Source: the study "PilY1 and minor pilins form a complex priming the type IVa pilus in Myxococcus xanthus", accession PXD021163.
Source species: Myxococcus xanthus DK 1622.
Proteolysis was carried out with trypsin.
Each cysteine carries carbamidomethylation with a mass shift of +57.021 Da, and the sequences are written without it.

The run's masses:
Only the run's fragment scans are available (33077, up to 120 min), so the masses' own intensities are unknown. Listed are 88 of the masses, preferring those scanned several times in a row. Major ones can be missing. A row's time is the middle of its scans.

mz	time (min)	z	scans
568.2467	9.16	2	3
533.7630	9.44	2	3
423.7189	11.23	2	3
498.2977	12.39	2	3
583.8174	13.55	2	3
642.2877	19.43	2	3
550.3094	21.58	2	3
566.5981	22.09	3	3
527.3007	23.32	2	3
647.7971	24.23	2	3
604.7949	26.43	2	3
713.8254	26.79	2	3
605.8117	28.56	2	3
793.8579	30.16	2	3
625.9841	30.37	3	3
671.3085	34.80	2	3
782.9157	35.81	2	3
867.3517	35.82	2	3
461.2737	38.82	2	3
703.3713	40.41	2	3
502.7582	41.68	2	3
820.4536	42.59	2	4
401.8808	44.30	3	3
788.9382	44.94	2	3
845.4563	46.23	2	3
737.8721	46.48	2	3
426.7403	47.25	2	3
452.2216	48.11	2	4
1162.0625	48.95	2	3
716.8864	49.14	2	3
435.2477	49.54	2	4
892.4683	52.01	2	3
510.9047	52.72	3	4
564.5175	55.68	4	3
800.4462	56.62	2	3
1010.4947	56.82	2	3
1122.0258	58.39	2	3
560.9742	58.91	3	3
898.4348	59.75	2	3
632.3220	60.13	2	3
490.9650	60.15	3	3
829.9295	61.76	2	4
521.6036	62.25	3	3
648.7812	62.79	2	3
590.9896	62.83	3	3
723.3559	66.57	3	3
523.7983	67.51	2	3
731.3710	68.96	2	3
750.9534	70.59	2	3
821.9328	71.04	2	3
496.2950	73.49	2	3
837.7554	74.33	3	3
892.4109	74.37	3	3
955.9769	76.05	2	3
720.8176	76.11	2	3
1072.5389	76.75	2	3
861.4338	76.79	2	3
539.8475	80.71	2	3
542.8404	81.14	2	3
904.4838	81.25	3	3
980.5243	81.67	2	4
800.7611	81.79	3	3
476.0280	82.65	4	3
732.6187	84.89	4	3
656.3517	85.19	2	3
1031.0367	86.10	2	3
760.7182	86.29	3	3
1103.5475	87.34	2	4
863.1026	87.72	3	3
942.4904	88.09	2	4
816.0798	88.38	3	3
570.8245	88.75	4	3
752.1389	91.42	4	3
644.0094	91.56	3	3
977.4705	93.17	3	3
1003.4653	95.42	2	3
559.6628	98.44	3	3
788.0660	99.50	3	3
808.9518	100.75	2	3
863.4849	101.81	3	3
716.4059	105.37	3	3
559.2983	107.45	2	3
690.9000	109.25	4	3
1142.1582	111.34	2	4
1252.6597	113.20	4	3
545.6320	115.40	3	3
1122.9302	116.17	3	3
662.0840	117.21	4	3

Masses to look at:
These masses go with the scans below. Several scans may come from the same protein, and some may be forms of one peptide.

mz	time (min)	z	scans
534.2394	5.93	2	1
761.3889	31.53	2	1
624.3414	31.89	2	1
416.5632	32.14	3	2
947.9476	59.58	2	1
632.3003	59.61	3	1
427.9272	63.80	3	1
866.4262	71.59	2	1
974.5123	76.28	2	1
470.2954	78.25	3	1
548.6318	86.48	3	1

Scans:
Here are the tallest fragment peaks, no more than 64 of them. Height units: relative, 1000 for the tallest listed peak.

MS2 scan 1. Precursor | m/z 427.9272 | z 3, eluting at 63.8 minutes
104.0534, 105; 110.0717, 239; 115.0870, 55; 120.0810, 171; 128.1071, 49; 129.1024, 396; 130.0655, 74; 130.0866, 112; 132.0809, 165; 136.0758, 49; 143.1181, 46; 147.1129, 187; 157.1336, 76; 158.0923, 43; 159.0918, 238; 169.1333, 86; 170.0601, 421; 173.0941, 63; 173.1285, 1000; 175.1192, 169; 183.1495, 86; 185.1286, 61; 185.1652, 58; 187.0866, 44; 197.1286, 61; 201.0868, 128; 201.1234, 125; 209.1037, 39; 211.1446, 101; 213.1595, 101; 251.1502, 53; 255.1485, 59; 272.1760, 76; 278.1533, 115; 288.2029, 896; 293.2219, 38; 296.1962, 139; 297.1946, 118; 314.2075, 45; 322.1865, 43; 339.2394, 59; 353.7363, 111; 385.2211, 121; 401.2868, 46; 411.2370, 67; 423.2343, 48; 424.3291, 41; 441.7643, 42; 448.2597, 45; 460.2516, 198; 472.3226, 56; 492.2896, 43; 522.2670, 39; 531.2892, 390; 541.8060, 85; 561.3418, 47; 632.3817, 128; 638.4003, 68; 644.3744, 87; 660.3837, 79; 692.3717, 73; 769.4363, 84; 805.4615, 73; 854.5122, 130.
Sequence: WLKPLLAGDIR (near certain)
Peak annotations:
104.0534, 105 = unknown; 110.0717, 239 = unknown; 115.0870, 55 = unknown; 120.0810, 171 = unknown; 128.1071, 49 = unknown; 129.1024, 396 = unknown; 130.0655, 74 = unknown; 130.0866, 112 = unknown; 132.0809, 165 = unknown; 136.0758, 49 = unknown; 143.1181, 46 = unknown; 147.1129, 187 = unknown; 157.1336, 76 = unknown; 158.0923, 43 = y1-NH3; 159.0918, 238 = immonium W; 169.1333, 86 = unknown; 170.0601, 421 = unknown; 173.0941, 63 = unknown; 173.1285, 1000 = unknown; 175.1192, 169 = y1; 183.1495, 86 = unknown; 185.1286, 61 = unknown; 185.1652, 58 = unknown; 187.0866, 44 = unknown; 197.1286, 61 = unknown; 201.0868, 128 = unknown; 201.1234, 125 = unknown; 209.1037, 39 = unknown; 211.1446, 101 = unknown; 213.1595, 101 = unknown; 251.1502, 53 = unknown; 255.1485, 59 = unknown; 272.1760, 76 = a2; 278.1533, 115 = unknown; 288.2029, 896 = y2; 293.2219, 38 = unknown; 296.1962, 139 = unknown; 297.1946, 118 = unknown; 314.2075, 45 = unknown; 322.1865, 43 = unknown; 339.2394, 59 = int(LKP); 353.7363, 111 = unknown; 385.2211, 121 = y3-H2O; 401.2868, 46 = unknown; 411.2370, 67 = b3-NH3; 423.2343, 48 = unknown; 424.3291, 41 = unknown; 441.7643, 42 = unknown; 448.2597, 45 = unknown; 460.2516, 198 = y4; 472.3226, 56 = unknown; 492.2896, 43 = unknown; 522.2670, 39 = unknown; 531.2892, 390 = y5; 541.8060, 85 = unknown; 561.3418, 47 = unknown; 632.3817, 128 = unknown; 638.4003, 68 = b5; 644.3744, 87 = y6; 660.3837, 79 = unknown; 692.3717, 73 = unknown; 769.4363, 84 = unknown; 805.4615, 73 = unknown; 854.5122, 130 = y8.
Likely interfering peptide: SLAELHALGIMK [z=3] - y1 147.1129; b2 201.1234; y2 278.1533; y4 448.2597; y5 561.3418; y6 632.3817; y7 769.4363

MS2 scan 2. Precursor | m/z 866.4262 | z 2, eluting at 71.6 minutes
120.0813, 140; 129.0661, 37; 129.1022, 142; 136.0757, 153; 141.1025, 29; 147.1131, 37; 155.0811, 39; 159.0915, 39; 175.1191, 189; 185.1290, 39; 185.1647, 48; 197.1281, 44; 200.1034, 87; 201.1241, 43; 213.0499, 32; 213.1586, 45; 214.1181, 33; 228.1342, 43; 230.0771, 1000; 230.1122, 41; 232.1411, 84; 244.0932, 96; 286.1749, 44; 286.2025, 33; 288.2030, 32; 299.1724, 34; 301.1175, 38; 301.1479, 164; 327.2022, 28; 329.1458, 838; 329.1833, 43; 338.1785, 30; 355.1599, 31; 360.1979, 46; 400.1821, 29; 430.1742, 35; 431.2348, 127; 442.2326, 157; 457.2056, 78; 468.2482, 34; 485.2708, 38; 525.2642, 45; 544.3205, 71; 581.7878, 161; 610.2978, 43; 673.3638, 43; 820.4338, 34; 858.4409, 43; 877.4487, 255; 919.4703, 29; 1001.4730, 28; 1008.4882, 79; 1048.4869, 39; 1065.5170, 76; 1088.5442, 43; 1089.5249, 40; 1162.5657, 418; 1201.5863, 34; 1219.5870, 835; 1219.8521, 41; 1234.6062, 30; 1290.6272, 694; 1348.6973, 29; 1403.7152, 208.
Sequence: DNVIAGPGMGFEIAQGR (near certain)
Peak annotations:
120.0813, 140 = immonium F; 129.0661, 37 = int(AG); 129.1022, 142 = unknown; 136.0757, 153 = unknown; 141.1025, 29 = unknown; 147.1131, 37 = unknown; 155.0811, 39 = int(GP); 159.0915, 39 = unknown; 175.1191, 189 = y1; 185.1290, 39 = int(IA); 185.1647, 48 = int(VI-CO); 197.1281, 44 = unknown; 200.1034, 87 = int(AQ); 201.1241, 43 = unknown; 213.0499, 32 = b2-NH3; 213.1586, 45 = int(VI); 214.1181, 33 = int(NV); 228.1342, 43 = unknown; 230.0771, 1000 = b2; 230.1122, 41 = unknown; 232.1411, 84 = y2; 244.0932, 96 = unknown; 286.1749, 44 = unknown; 286.2025, 33 = unknown; 288.2030, 32 = unknown; 299.1724, 34 = unknown; 301.1175, 38 = unknown; 301.1479, 164 = a3; 327.2022, 28 = int(NVI); 329.1458, 838 = b3; 329.1833, 43 = unknown; 338.1785, 30 = unknown; 355.1599, 31 = unknown; 360.1979, 46 = y3; 400.1821, 29 = unknown; 430.1742, 35 = unknown; 431.2348, 127 = y4; 442.2326, 157 = b4; 457.2056, 78 = unknown; 468.2482, 34 = unknown; 485.2708, 38 = unknown; 525.2642, 45 = unknown; 544.3205, 71 = y5; 581.7878, 161 = y11++; 610.2978, 43 = y12++; 673.3638, 43 = y6; 820.4338, 34 = y7; 858.4409, 43 = unknown; 877.4487, 255 = y8; 919.4703, 29 = unknown; 1001.4730, 28 = unknown; 1008.4882, 79 = y9; 1048.4869, 39 = y10-NH3; 1065.5170, 76 = y10; 1088.5442, 43 = unknown; 1089.5249, 40 = unknown; 1162.5657, 418 = y11; 1201.5863, 34 = y12-H2O; 1219.5870, 835 = y12; 1219.8521, 41 = unknown; 1234.6062, 30 = unknown; 1290.6272, 694 = y13; 1348.6973, 29 = unknown; 1403.7152, 208 = y14.

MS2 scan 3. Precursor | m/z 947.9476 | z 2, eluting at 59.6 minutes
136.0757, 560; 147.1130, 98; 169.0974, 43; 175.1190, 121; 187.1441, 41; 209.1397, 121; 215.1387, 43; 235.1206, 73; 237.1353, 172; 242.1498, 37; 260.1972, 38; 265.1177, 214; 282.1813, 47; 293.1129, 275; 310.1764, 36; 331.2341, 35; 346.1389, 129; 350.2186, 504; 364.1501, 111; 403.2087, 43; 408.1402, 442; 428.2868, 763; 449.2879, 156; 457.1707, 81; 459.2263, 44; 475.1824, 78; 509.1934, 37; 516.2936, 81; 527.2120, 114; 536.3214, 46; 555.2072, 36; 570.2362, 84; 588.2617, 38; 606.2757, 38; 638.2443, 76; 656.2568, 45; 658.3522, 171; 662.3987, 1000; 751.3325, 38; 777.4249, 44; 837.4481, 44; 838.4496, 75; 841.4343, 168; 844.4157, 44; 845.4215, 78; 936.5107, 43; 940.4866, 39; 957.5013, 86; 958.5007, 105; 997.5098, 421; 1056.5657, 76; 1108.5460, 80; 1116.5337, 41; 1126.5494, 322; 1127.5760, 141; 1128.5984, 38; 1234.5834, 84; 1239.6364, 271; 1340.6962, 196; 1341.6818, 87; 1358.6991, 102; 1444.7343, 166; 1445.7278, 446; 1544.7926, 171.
Sequence: YEDFTLEGYDPHPAIK (near certain)
Peak annotations:
136.0757, 560 = immonium Y; 147.1130, 98 = y1; 169.0974, 43 = int(PA); 175.1190, 121 = unknown; 187.1441, 41 = int(TL-CO); 209.1397, 121 = unknown; 215.1387, 43 = int(TL); 235.1206, 73 = int(PH); 237.1353, 172 = unknown; 242.1498, 37 = unknown; 260.1972, 38 = y2; 265.1177, 214 = a2; 282.1813, 47 = int(PAI); 293.1129, 275 = b2; 310.1764, 36 = unknown; 331.2341, 35 = y3; 346.1389, 129 = int(DFT-H2O); 350.2186, 504 = unknown; 364.1501, 111 = int(DFT); 403.2087, 43 = int(PHPA); 408.1402, 442 = b3; 428.2868, 763 = y4; 449.2879, 156 = unknown; 457.1707, 81 = unknown; 459.2263, 44 = unknown; 475.1824, 78 = unknown; 509.1934, 37 = unknown; 516.2936, 81 = int(PHPAI); 527.2120, 114 = a4; 536.3214, 46 = unknown; 555.2072, 36 = b4; 570.2362, 84 = unknown; 588.2617, 38 = unknown; 606.2757, 38 = unknown; 638.2443, 76 = b5-H2O; 656.2568, 45 = b5; 658.3522, 171 = unknown; 662.3987, 1000 = y6; 751.3325, 38 = b6-H2O; 777.4249, 44 = y7; 837.4481, 44 = unknown; 838.4496, 75 = unknown; 841.4343, 168 = unknown; 844.4157, 44 = unknown; 845.4215, 78 = unknown; 936.5107, 43 = unknown; 940.4866, 39 = y8; 957.5013, 86 = unknown; 958.5007, 105 = unknown; 997.5098, 421 = y9; 1056.5657, 76 = unknown; 1108.5460, 80 = y10-H2O; 1116.5337, 41 = unknown; 1126.5494, 322 = y10; 1127.5760, 141 = unknown; 1128.5984, 38 = unknown; 1234.5834, 84 = unknown; 1239.6364, 271 = y11; 1340.6962, 196 = y12; 1341.6818, 87 = unknown; 1358.6991, 102 = unknown; 1444.7343, 166 = unknown; 1445.7278, 446 = unknown; 1544.7926, 171 = unknown.
Likely interfering peptide: LVHVSTEAVLADGSPLER [z=2] - y1 175.1190; b3 350.2186; b4 449.2879; b5 536.3214; y6 658.3522; b8 837.4481; y8 844.4157; b9 936.5107; y9 957.5013; y10 1056.5657; y14 1444.7343

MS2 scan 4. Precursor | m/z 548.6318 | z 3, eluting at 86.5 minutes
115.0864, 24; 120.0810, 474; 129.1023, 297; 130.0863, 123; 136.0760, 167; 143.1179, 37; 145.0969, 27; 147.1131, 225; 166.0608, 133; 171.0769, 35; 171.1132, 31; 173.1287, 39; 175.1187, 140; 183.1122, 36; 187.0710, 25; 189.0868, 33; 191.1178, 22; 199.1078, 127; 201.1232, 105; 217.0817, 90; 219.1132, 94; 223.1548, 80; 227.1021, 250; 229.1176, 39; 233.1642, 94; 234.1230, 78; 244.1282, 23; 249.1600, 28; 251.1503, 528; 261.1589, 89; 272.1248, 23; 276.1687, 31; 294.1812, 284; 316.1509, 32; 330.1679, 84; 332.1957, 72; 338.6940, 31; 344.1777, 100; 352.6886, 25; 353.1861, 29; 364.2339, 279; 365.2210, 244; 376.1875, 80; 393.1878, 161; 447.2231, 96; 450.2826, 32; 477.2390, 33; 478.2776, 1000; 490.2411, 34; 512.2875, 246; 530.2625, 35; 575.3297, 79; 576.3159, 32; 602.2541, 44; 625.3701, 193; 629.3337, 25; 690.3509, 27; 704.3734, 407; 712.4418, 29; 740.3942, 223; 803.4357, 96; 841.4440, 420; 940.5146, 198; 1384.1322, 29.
Sequence: IHINPEVTDLFAFK (near certain)
Peak annotations:
115.0864, 24 = unknown; 120.0810, 474 = immonium F; 129.1023, 297 = y1-H2O; 130.0863, 123 = y1-NH3; 136.0760, 167 = unknown; 143.1179, 37 = unknown; 145.0969, 27 = unknown; 147.1131, 225 = y1; 166.0608, 133 = unknown; 171.0769, 35 = unknown; 171.1132, 31 = unknown; 173.1287, 39 = int(VT-CO); 175.1187, 140 = unknown; 183.1122, 36 = y3++; 187.0710, 25 = unknown; 189.0868, 33 = int(TD-CO); 191.1178, 22 = int(FA-CO); 199.1078, 127 = int(PE-CO); 201.1232, 105 = int(VT); 217.0817, 90 = int(TD); 219.1132, 94 = int(FA); 223.1548, 80 = a2; 227.1021, 250 = int(PE); 229.1176, 39 = int(EV); 233.1642, 94 = int(LF-CO); 234.1230, 78 = unknown; 244.1282, 23 = unknown; 249.1600, 28 = unknown; 251.1503, 528 = b2; 261.1589, 89 = int(LF); 272.1248, 23 = unknown; 276.1687, 31 = y2-H2O; 294.1812, 284 = y2; 316.1509, 32 = int(VTD); 330.1679, 84 = int(EVT); 332.1957, 72 = int(LFA); 338.6940, 31 = unknown; 344.1777, 100 = b6-NH3++; 352.6886, 25 = b6++; 353.1861, 29 = unknown; 364.2339, 279 = b3; 365.2210, 244 = y3; 376.1875, 80 = int(DLF); 393.1878, 161 = unknown; 447.2231, 96 = int(DLFA); 450.2826, 32 = a4; 477.2390, 33 = unknown; 478.2776, 1000 = b4; 490.2411, 34 = unknown; 512.2875, 246 = y4; 530.2625, 35 = unknown; 575.3297, 79 = b5; 576.3159, 32 = unknown; 602.2541, 44 = unknown; 625.3701, 193 = y5; 629.3337, 25 = unknown; 690.3509, 27 = unknown; 704.3734, 407 = b6; 712.4418, 29 = unknown; 740.3942, 223 = y6; 803.4357, 96 = b7; 841.4440, 420 = y7; 940.5146, 198 = y8; 1384.1322, 29 = unknown.

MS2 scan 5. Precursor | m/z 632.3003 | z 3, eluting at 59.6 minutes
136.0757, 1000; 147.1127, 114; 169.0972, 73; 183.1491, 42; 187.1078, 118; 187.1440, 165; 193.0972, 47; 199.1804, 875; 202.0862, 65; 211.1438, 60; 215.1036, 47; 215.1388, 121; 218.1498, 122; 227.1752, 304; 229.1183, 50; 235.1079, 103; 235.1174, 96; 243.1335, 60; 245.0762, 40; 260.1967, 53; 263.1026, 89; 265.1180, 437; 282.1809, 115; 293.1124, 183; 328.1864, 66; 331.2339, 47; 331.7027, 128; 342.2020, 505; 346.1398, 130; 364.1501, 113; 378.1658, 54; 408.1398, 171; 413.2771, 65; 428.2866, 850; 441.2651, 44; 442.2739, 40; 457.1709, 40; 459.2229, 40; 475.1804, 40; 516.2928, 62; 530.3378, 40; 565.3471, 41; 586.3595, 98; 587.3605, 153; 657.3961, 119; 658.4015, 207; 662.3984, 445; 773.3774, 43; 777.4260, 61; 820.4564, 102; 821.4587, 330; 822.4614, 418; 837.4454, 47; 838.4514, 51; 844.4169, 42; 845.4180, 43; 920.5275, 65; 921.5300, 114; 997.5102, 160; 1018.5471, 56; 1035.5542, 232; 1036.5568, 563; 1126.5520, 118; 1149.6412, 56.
Same neutral mass as scan 3, at another charge and at about the same time. Recurring here: that scan's y1, y2, y3, y4, y6, y7, y9 and y10.
Sequence: YEDFTLEGYDPHPAIK (near certain)
Peak annotations:
136.0757, 1000 = immonium Y; 147.1127, 114 = y1; 169.0972, 73 = unknown; 183.1491, 42 = unknown; 187.1078, 118 = unknown; 187.1440, 165 = unknown; 193.0972, 47 = unknown; 199.1804, 875 = unknown; 202.0862, 65 = unknown; 211.1438, 60 = unknown; 215.1036, 47 = unknown; 215.1388, 121 = unknown; 218.1498, 122 = unknown; 227.1752, 304 = unknown; 229.1183, 50 = unknown; 235.1079, 103 = unknown; 235.1174, 96 = unknown; 243.1335, 60 = unknown; 245.0762, 40 = unknown; 260.1967, 53 = y2; 263.1026, 89 = unknown; 265.1180, 437 = a2; 282.1809, 115 = int(PAI); 293.1124, 183 = b2; 328.1864, 66 = unknown; 331.2339, 47 = y3; 331.7027, 128 = y6++; 342.2020, 505 = unknown; 346.1398, 130 = int(DFT-H2O); 364.1501, 113 = int(DFT); 378.1658, 54 = unknown; 408.1398, 171 = b3; 413.2771, 65 = unknown; 428.2866, 850 = y4; 441.2651, 44 = unknown; 442.2739, 40 = unknown; 457.1709, 40 = unknown; 459.2229, 40 = unknown; 475.1804, 40 = unknown; 516.2928, 62 = int(PHPAI); 530.3378, 40 = unknown; 565.3471, 41 = y5; 586.3595, 98 = unknown; 587.3605, 153 = unknown; 657.3961, 119 = unknown; 658.4015, 207 = unknown; 662.3984, 445 = y6; 773.3774, 43 = unknown; 777.4260, 61 = y7; 820.4564, 102 = unknown; 821.4587, 330 = unknown; 822.4614, 418 = unknown; 837.4454, 47 = unknown; 838.4514, 51 = unknown; 844.4169, 42 = unknown; 845.4180, 43 = unknown; 920.5275, 65 = unknown; 921.5300, 114 = unknown; 997.5102, 160 = y9; 1018.5471, 56 = unknown; 1035.5542, 232 = unknown; 1036.5568, 563 = unknown; 1126.5520, 118 = y10; 1149.6412, 56 = unknown.

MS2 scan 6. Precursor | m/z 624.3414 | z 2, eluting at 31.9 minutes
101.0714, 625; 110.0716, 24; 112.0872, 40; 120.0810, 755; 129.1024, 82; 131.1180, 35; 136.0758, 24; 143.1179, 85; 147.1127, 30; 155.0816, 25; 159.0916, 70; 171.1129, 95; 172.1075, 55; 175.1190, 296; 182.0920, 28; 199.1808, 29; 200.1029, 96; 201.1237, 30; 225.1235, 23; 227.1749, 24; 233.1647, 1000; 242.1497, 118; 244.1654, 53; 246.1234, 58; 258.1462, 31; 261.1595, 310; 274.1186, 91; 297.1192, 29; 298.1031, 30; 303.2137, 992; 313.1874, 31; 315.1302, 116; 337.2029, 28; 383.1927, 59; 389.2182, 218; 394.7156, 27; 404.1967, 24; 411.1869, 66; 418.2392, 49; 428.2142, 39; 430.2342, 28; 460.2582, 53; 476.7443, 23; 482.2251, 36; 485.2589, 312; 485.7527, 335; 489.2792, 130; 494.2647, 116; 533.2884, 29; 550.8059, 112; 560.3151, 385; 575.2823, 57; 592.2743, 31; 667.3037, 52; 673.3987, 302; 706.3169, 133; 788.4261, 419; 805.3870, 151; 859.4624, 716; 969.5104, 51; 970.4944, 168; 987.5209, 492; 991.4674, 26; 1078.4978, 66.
Sequence: FLQADIAADKR (near certain)
Peak annotations:
101.0714, 625 = immonium Q; 110.0716, 24 = unknown; 112.0872, 40 = immonium R-NH3; 120.0810, 755 = immonium F; 129.1024, 82 = unknown; 131.1180, 35 = unknown; 136.0758, 24 = unknown; 143.1179, 85 = unknown; 147.1127, 30 = unknown; 155.0816, 25 = unknown; 159.0916, 70 = unknown; 171.1129, 95 = unknown; 172.1075, 55 = int(QA-CO); 175.1190, 296 = y1; 182.0920, 28 = unknown; 199.1808, 29 = unknown; 200.1029, 96 = int(QA); 201.1237, 30 = unknown; 225.1235, 23 = unknown; 227.1749, 24 = unknown; 233.1647, 1000 = a2; 242.1497, 118 = int(LQ); 244.1654, 53 = unknown; 246.1234, 58 = unknown; 258.1462, 31 = unknown; 261.1595, 310 = b2; 274.1186, 91 = unknown; 297.1192, 29 = unknown; 298.1031, 30 = unknown; 303.2137, 992 = y2; 313.1874, 31 = int(LQA); 315.1302, 116 = int(QAD); 337.2029, 28 = y6++; 383.1927, 59 = unknown; 389.2182, 218 = b3; 394.7156, 27 = y7++; 404.1967, 24 = unknown; 411.1869, 66 = unknown; 418.2392, 49 = y3; 428.2142, 39 = int(LQAD); 430.2342, 28 = y8++; 460.2582, 53 = b4; 476.7443, 23 = unknown; 482.2251, 36 = unknown; 485.2589, 312 = y9-H2O++; 485.7527, 335 = y9-NH3++; 489.2792, 130 = y4; 494.2647, 116 = y9++; 533.2884, 29 = unknown; 550.8059, 112 = y10++; 560.3151, 385 = y5; 575.2823, 57 = b5; 592.2743, 31 = unknown; 667.3037, 52 = unknown; 673.3987, 302 = y6; 706.3169, 133 = unknown; 788.4261, 419 = y7; 805.3870, 151 = unknown; 859.4624, 716 = y8; 969.5104, 51 = y9-H2O; 970.4944, 168 = y9-NH3; 987.5209, 492 = y9; 991.4674, 26 = unknown; 1078.4978, 66 = unknown.

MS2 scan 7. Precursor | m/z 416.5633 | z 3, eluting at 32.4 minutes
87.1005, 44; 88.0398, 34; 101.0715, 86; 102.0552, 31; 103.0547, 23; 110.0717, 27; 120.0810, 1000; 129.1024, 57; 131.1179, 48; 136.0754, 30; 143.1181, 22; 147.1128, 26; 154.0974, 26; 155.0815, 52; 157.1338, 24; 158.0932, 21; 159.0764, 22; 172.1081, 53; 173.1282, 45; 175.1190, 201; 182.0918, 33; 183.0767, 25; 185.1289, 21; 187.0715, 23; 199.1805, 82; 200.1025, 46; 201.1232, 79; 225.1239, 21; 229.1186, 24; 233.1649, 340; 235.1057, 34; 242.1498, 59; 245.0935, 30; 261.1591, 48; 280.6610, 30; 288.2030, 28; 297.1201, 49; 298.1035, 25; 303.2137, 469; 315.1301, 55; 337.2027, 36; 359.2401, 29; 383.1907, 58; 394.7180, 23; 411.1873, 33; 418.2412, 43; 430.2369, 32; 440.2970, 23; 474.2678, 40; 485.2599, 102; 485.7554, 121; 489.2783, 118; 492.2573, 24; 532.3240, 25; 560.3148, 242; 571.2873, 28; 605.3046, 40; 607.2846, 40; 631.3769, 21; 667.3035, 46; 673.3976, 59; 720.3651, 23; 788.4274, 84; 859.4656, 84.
Same neutral mass as scan 6, at another charge. The peaks in common include that scan's y4, y5, y6, y6++, y7, y7++, y8 and y8++.
Sequence: FLQADIAADKR (near certain)
Peak annotations:
87.1005, 44 = unknown; 88.0398, 34 = immonium D; 101.0715, 86 = immonium Q; 102.0552, 31 = unknown; 103.0547, 23 = unknown; 110.0717, 27 = unknown; 120.0810, 1000 = immonium F; 129.1024, 57 = unknown; 131.1179, 48 = unknown; 136.0754, 30 = unknown; 143.1181, 22 = unknown; 147.1128, 26 = unknown; 154.0974, 26 = unknown; 155.0815, 52 = unknown; 157.1338, 24 = int(IA-CO); 158.0932, 21 = y1-NH3; 159.0764, 22 = int(AD-CO); 172.1081, 53 = int(QA-CO); 173.1282, 45 = unknown; 175.1190, 201 = y1; 182.0918, 33 = unknown; 183.0767, 25 = unknown; 185.1289, 21 = int(IA); 187.0715, 23 = int(AD); 199.1805, 82 = unknown; 200.1025, 46 = int(QA); 201.1232, 79 = int(DI-CO); 225.1239, 21 = unknown; 229.1186, 24 = int(DI); 233.1649, 340 = a2; 235.1057, 34 = unknown; 242.1498, 59 = int(LQ); 245.0935, 30 = unknown; 261.1591, 48 = b2; 280.6610, 30 = y5++; 288.2030, 28 = unknown; 297.1201, 49 = unknown; 298.1035, 25 = unknown; 303.2137, 469 = y2; 315.1301, 55 = int(QAD); 337.2027, 36 = y6++; 359.2401, 29 = unknown; 383.1907, 58 = unknown; 394.7180, 23 = y7++; 411.1873, 33 = unknown; 418.2412, 43 = y3; 430.2369, 32 = y8++; 440.2970, 23 = unknown; 474.2678, 40 = unknown; 485.2599, 102 = y9-H2O++; 485.7554, 121 = y9-NH3++; 489.2783, 118 = y4; 492.2573, 24 = unknown; 532.3240, 25 = unknown; 560.3148, 242 = y5; 571.2873, 28 = unknown; 605.3046, 40 = unknown; 607.2846, 40 = unknown; 631.3769, 21 = unknown; 667.3035, 46 = unknown; 673.3976, 59 = y6; 720.3651, 23 = unknown; 788.4274, 84 = y7; 859.4656, 84 = y8.

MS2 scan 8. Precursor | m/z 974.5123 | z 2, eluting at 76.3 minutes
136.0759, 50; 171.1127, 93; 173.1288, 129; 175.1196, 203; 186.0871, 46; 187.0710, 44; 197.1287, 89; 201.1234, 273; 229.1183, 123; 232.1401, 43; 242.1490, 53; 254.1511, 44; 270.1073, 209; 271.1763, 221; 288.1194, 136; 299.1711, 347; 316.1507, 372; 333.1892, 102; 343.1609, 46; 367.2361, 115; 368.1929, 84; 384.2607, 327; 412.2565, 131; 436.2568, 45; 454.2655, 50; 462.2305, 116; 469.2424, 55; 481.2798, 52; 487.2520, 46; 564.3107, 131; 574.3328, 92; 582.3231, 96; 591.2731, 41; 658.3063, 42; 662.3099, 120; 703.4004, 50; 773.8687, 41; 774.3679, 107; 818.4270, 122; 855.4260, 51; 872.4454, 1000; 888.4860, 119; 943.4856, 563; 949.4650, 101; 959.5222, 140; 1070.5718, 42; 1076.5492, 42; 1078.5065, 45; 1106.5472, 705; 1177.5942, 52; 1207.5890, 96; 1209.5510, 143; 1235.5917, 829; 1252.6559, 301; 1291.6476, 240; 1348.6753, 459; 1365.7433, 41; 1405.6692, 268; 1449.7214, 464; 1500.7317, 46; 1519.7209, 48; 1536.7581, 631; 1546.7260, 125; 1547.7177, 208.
Sequence: LGAGLSTLEYAPIAEETGR (very likely)
Peak annotations:
136.0759, 50 = immonium Y; 171.1127, 93 = b2; 173.1288, 129 = int(LS-CO); 175.1196, 203 = y1; 186.0871, 46 = int(GAG); 187.0710, 44 = unknown; 197.1287, 89 = unknown; 201.1234, 273 = int(LS); 229.1183, 123 = unknown; 232.1401, 43 = y2; 242.1490, 53 = b3; 254.1511, 44 = unknown; 270.1073, 209 = int(ETG-H2O); 271.1763, 221 = a4; 288.1194, 136 = int(ETG); 299.1711, 347 = b4; 316.1507, 372 = unknown; 333.1892, 102 = y3; 343.1609, 46 = unknown; 367.2361, 115 = unknown; 368.1929, 84 = unknown; 384.2607, 327 = a5; 412.2565, 131 = b5; 436.2568, 45 = unknown; 454.2655, 50 = unknown; 462.2305, 116 = y4; 469.2424, 55 = unknown; 481.2798, 52 = b6-H2O; 487.2520, 46 = unknown; 564.3107, 131 = unknown; 574.3328, 92 = unknown; 582.3231, 96 = b7-H2O; 591.2731, 41 = y5; 658.3063, 42 = unknown; 662.3099, 120 = y6; 703.4004, 50 = unknown; 773.8687, 41 = unknown; 774.3679, 107 = unknown; 818.4270, 122 = unknown; 855.4260, 51 = y8-NH3; 872.4454, 1000 = y8; 888.4860, 119 = unknown; 943.4856, 563 = y9; 949.4650, 101 = unknown; 959.5222, 140 = unknown; 1070.5718, 42 = unknown; 1076.5492, 42 = unknown; 1078.5065, 45 = unknown; 1106.5472, 705 = y10; 1177.5942, 52 = unknown; 1207.5890, 96 = unknown; 1209.5510, 143 = unknown; 1235.5917, 829 = y11; 1252.6559, 301 = unknown; 1291.6476, 240 = unknown; 1348.6753, 459 = y12; 1365.7433, 41 = unknown; 1405.6692, 268 = unknown; 1449.7214, 464 = y13; 1500.7317, 46 = unknown; 1519.7209, 48 = y14-NH3; 1536.7581, 631 = y14; 1546.7260, 125 = unknown; 1547.7177, 208 = unknown.
Likely interfering peptide: DLTDNVNSMASNLTAQVR [z=2] - b2 229.1183; y5 574.3328; b6 658.3063; y8 888.4860; y9 959.5222; y11 1177.5942; y12 1291.6476

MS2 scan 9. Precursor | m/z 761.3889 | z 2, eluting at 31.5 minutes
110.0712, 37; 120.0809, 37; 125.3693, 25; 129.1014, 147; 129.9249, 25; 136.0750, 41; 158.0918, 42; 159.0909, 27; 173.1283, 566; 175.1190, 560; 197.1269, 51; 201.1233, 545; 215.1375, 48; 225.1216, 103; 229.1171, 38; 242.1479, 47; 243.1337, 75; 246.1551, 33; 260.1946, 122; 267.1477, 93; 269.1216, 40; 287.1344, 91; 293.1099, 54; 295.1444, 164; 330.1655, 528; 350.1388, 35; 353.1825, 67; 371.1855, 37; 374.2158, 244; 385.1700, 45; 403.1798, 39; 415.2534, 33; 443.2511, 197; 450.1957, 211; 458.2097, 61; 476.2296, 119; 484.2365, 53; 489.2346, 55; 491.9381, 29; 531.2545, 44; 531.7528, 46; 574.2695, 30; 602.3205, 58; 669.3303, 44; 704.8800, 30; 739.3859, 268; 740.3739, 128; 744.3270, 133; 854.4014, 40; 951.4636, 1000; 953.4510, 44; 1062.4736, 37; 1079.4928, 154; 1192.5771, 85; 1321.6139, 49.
Sequence: TVELQPDHIDAQR (near certain)
Peak annotations:
110.0712, 37 = immonium H; 120.0809, 37 = unknown; 125.3693, 25 = unknown; 129.1014, 147 = unknown; 129.9249, 25 = unknown; 136.0750, 41 = unknown; 158.0918, 42 = y1-NH3; 159.0909, 27 = unknown; 173.1283, 566 = a2; 175.1190, 560 = y1; 197.1269, 51 = unknown; 201.1233, 545 = b2; 215.1375, 48 = int(EL-CO); 225.1216, 103 = int(EL-H2O); 229.1171, 38 = int(VE); 242.1479, 47 = int(LQ); 243.1337, 75 = int(EL); 246.1551, 33 = unknown; 260.1946, 122 = unknown; 267.1477, 93 = unknown; 269.1216, 40 = unknown; 287.1344, 91 = unknown; 293.1099, 54 = unknown; 295.1444, 164 = unknown; 330.1655, 528 = b3; 350.1388, 35 = unknown; 353.1825, 67 = unknown; 371.1855, 37 = unknown; 374.2158, 244 = y3; 385.1700, 45 = unknown; 403.1798, 39 = unknown; 415.2534, 33 = a4; 443.2511, 197 = b4; 450.1957, 211 = unknown; 458.2097, 61 = unknown; 476.2296, 119 = y8++; 484.2365, 53 = unknown; 489.2346, 55 = y4; 491.9381, 29 = unknown; 531.2545, 44 = y9-H2O++; 531.7528, 46 = y9-NH3++; 574.2695, 30 = unknown; 602.3205, 58 = y5; 669.3303, 44 = unknown; 704.8800, 30 = unknown; 739.3859, 268 = y6; 740.3739, 128 = unknown; 744.3270, 133 = unknown; 854.4014, 40 = y7; 951.4636, 1000 = y8; 953.4510, 44 = unknown; 1062.4736, 37 = unknown; 1079.4928, 154 = unknown; 1192.5771, 85 = unknown; 1321.6139, 49 = unknown.

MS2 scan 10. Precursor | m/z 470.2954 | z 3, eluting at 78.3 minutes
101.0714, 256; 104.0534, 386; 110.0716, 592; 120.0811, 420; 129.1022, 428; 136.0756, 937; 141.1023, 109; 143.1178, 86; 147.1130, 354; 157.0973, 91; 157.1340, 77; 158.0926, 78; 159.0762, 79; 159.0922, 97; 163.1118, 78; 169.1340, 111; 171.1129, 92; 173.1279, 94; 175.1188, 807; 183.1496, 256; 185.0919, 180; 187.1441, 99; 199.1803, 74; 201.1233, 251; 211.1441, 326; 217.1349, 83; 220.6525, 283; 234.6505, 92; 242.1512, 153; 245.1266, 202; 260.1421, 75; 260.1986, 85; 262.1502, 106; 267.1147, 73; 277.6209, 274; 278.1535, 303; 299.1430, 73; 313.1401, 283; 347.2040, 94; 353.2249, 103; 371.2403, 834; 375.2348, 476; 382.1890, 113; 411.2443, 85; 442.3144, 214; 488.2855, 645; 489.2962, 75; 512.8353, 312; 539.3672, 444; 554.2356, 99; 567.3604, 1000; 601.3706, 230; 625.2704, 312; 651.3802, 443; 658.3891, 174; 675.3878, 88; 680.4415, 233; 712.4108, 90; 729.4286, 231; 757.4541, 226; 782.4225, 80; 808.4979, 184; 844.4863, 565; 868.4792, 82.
Sequence: RLTPVLQLPIMK (near certain)
Peak annotations:
101.0714, 256 = immonium Q; 104.0534, 386 = immonium M; 110.0716, 592 = unknown; 120.0811, 420 = unknown; 129.1022, 428 = y1-H2O; 136.0756, 937 = unknown; 141.1023, 109 = unknown; 143.1178, 86 = unknown; 147.1130, 354 = y1; 157.0973, 91 = unknown; 157.1340, 77 = unknown; 158.0926, 78 = unknown; 159.0762, 79 = unknown; 159.0922, 97 = unknown; 163.1118, 78 = unknown; 169.1340, 111 = unknown; 171.1129, 92 = unknown; 173.1279, 94 = unknown; 175.1188, 807 = unknown; 183.1496, 256 = unknown; 185.0919, 180 = unknown; 187.1441, 99 = unknown; 199.1803, 74 = unknown; 201.1233, 251 = unknown; 211.1441, 326 = unknown; 217.1349, 83 = unknown; 220.6525, 283 = unknown; 234.6505, 92 = b4++; 242.1512, 153 = unknown; 245.1266, 202 = unknown; 260.1421, 75 = y2-H2O; 260.1986, 85 = unknown; 262.1502, 106 = unknown; 267.1147, 73 = unknown; 277.6209, 274 = unknown; 278.1535, 303 = y2; 299.1430, 73 = unknown; 313.1401, 283 = unknown; 347.2040, 94 = unknown; 353.2249, 103 = b3-H2O; 371.2403, 834 = b3; 375.2348, 476 = unknown; 382.1890, 113 = unknown; 411.2443, 85 = unknown; 442.3144, 214 = unknown; 488.2855, 645 = y4; 489.2962, 75 = unknown; 512.8353, 312 = unknown; 539.3672, 444 = a5; 554.2356, 99 = unknown; 567.3604, 1000 = b5; 601.3706, 230 = y5; 625.2704, 312 = unknown; 651.3802, 443 = unknown; 658.3891, 174 = unknown; 675.3878, 88 = unknown; 680.4415, 233 = b6; 712.4108, 90 = y6-NH3; 729.4286, 231 = y6; 757.4541, 226 = unknown; 782.4225, 80 = unknown; 808.4979, 184 = b7; 844.4863, 565 = unknown; 868.4792, 82 = unknown.

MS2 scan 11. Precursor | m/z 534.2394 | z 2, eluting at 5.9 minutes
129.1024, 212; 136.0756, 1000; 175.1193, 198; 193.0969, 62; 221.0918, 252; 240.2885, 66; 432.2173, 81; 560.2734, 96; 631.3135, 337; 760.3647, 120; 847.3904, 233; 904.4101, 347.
Sequence: YGSEAQQER (near certain)
Peak annotations:
129.1024, 212 = unknown; 136.0756, 1000 = immonium Y; 175.1193, 198 = y1; 193.0969, 62 = a2; 221.0918, 252 = b2; 240.2885, 66 = unknown; 432.2173, 81 = y3; 560.2734, 96 = y4; 631.3135, 337 = y5; 760.3647, 120 = y6; 847.3904, 233 = y7; 904.4101, 347 = y8.

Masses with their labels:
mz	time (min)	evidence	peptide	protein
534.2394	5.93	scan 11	YGSEAQQER	Acyl-CoA dehydrogenase family protein (Q1CZZ1)
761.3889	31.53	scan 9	TVELQPDHIDAQR	PT repeat/DnaJ domain/tetratricopeptide repeat protein (Q1DDA7)
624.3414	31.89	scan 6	FLQADIAADKR	rpoB
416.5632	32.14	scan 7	FLQADIAADKR	rpoB
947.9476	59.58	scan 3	YEDFTLEGYDPHPAIK	thyA
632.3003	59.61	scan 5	YEDFTLEGYDPHPAIK	thyA
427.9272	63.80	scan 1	WLKPLLAGDIR	Acyl-CoA dehydrogenase family protein (Q1CZZ1)
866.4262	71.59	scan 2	DNVIAGPGMGFEIAQGR	Acyl-CoA dehydrogenase family protein (Q1CZZ1)
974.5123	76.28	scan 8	LGAGLSTLEYAPIAEETGR	Acyl-CoA dehydrogenase family protein (Q1CZZ1)
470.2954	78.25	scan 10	RLTPVLQLPIMK	PT repeat/DnaJ domain/tetratricopeptide repeat protein (Q1DDA7)
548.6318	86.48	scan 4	IHINPEVTDLFAFK	thyA

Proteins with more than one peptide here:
- Scans 1, 2, 8 and 11: 4 peptides of Acyl-CoA dehydrogenase family protein (MXAN_5895, Q1CZZ1). These scans cover residues 75-93, 117-136 and 245-261 of its 411 residues.
- Scans 3, 4 and 5: 2 peptides of Thymidylate synthase (thyA, Q1CZU4). These scans cover residues 233-262 of its 267 residues.
- Scans 9 and 10: 2 peptides of PT repeat/DnaJ domain/tetratricopeptide repeat protein (MXAN_1106, Q1DDA7). These scans cover residues 400-411 and 871-883 of its 892 residues.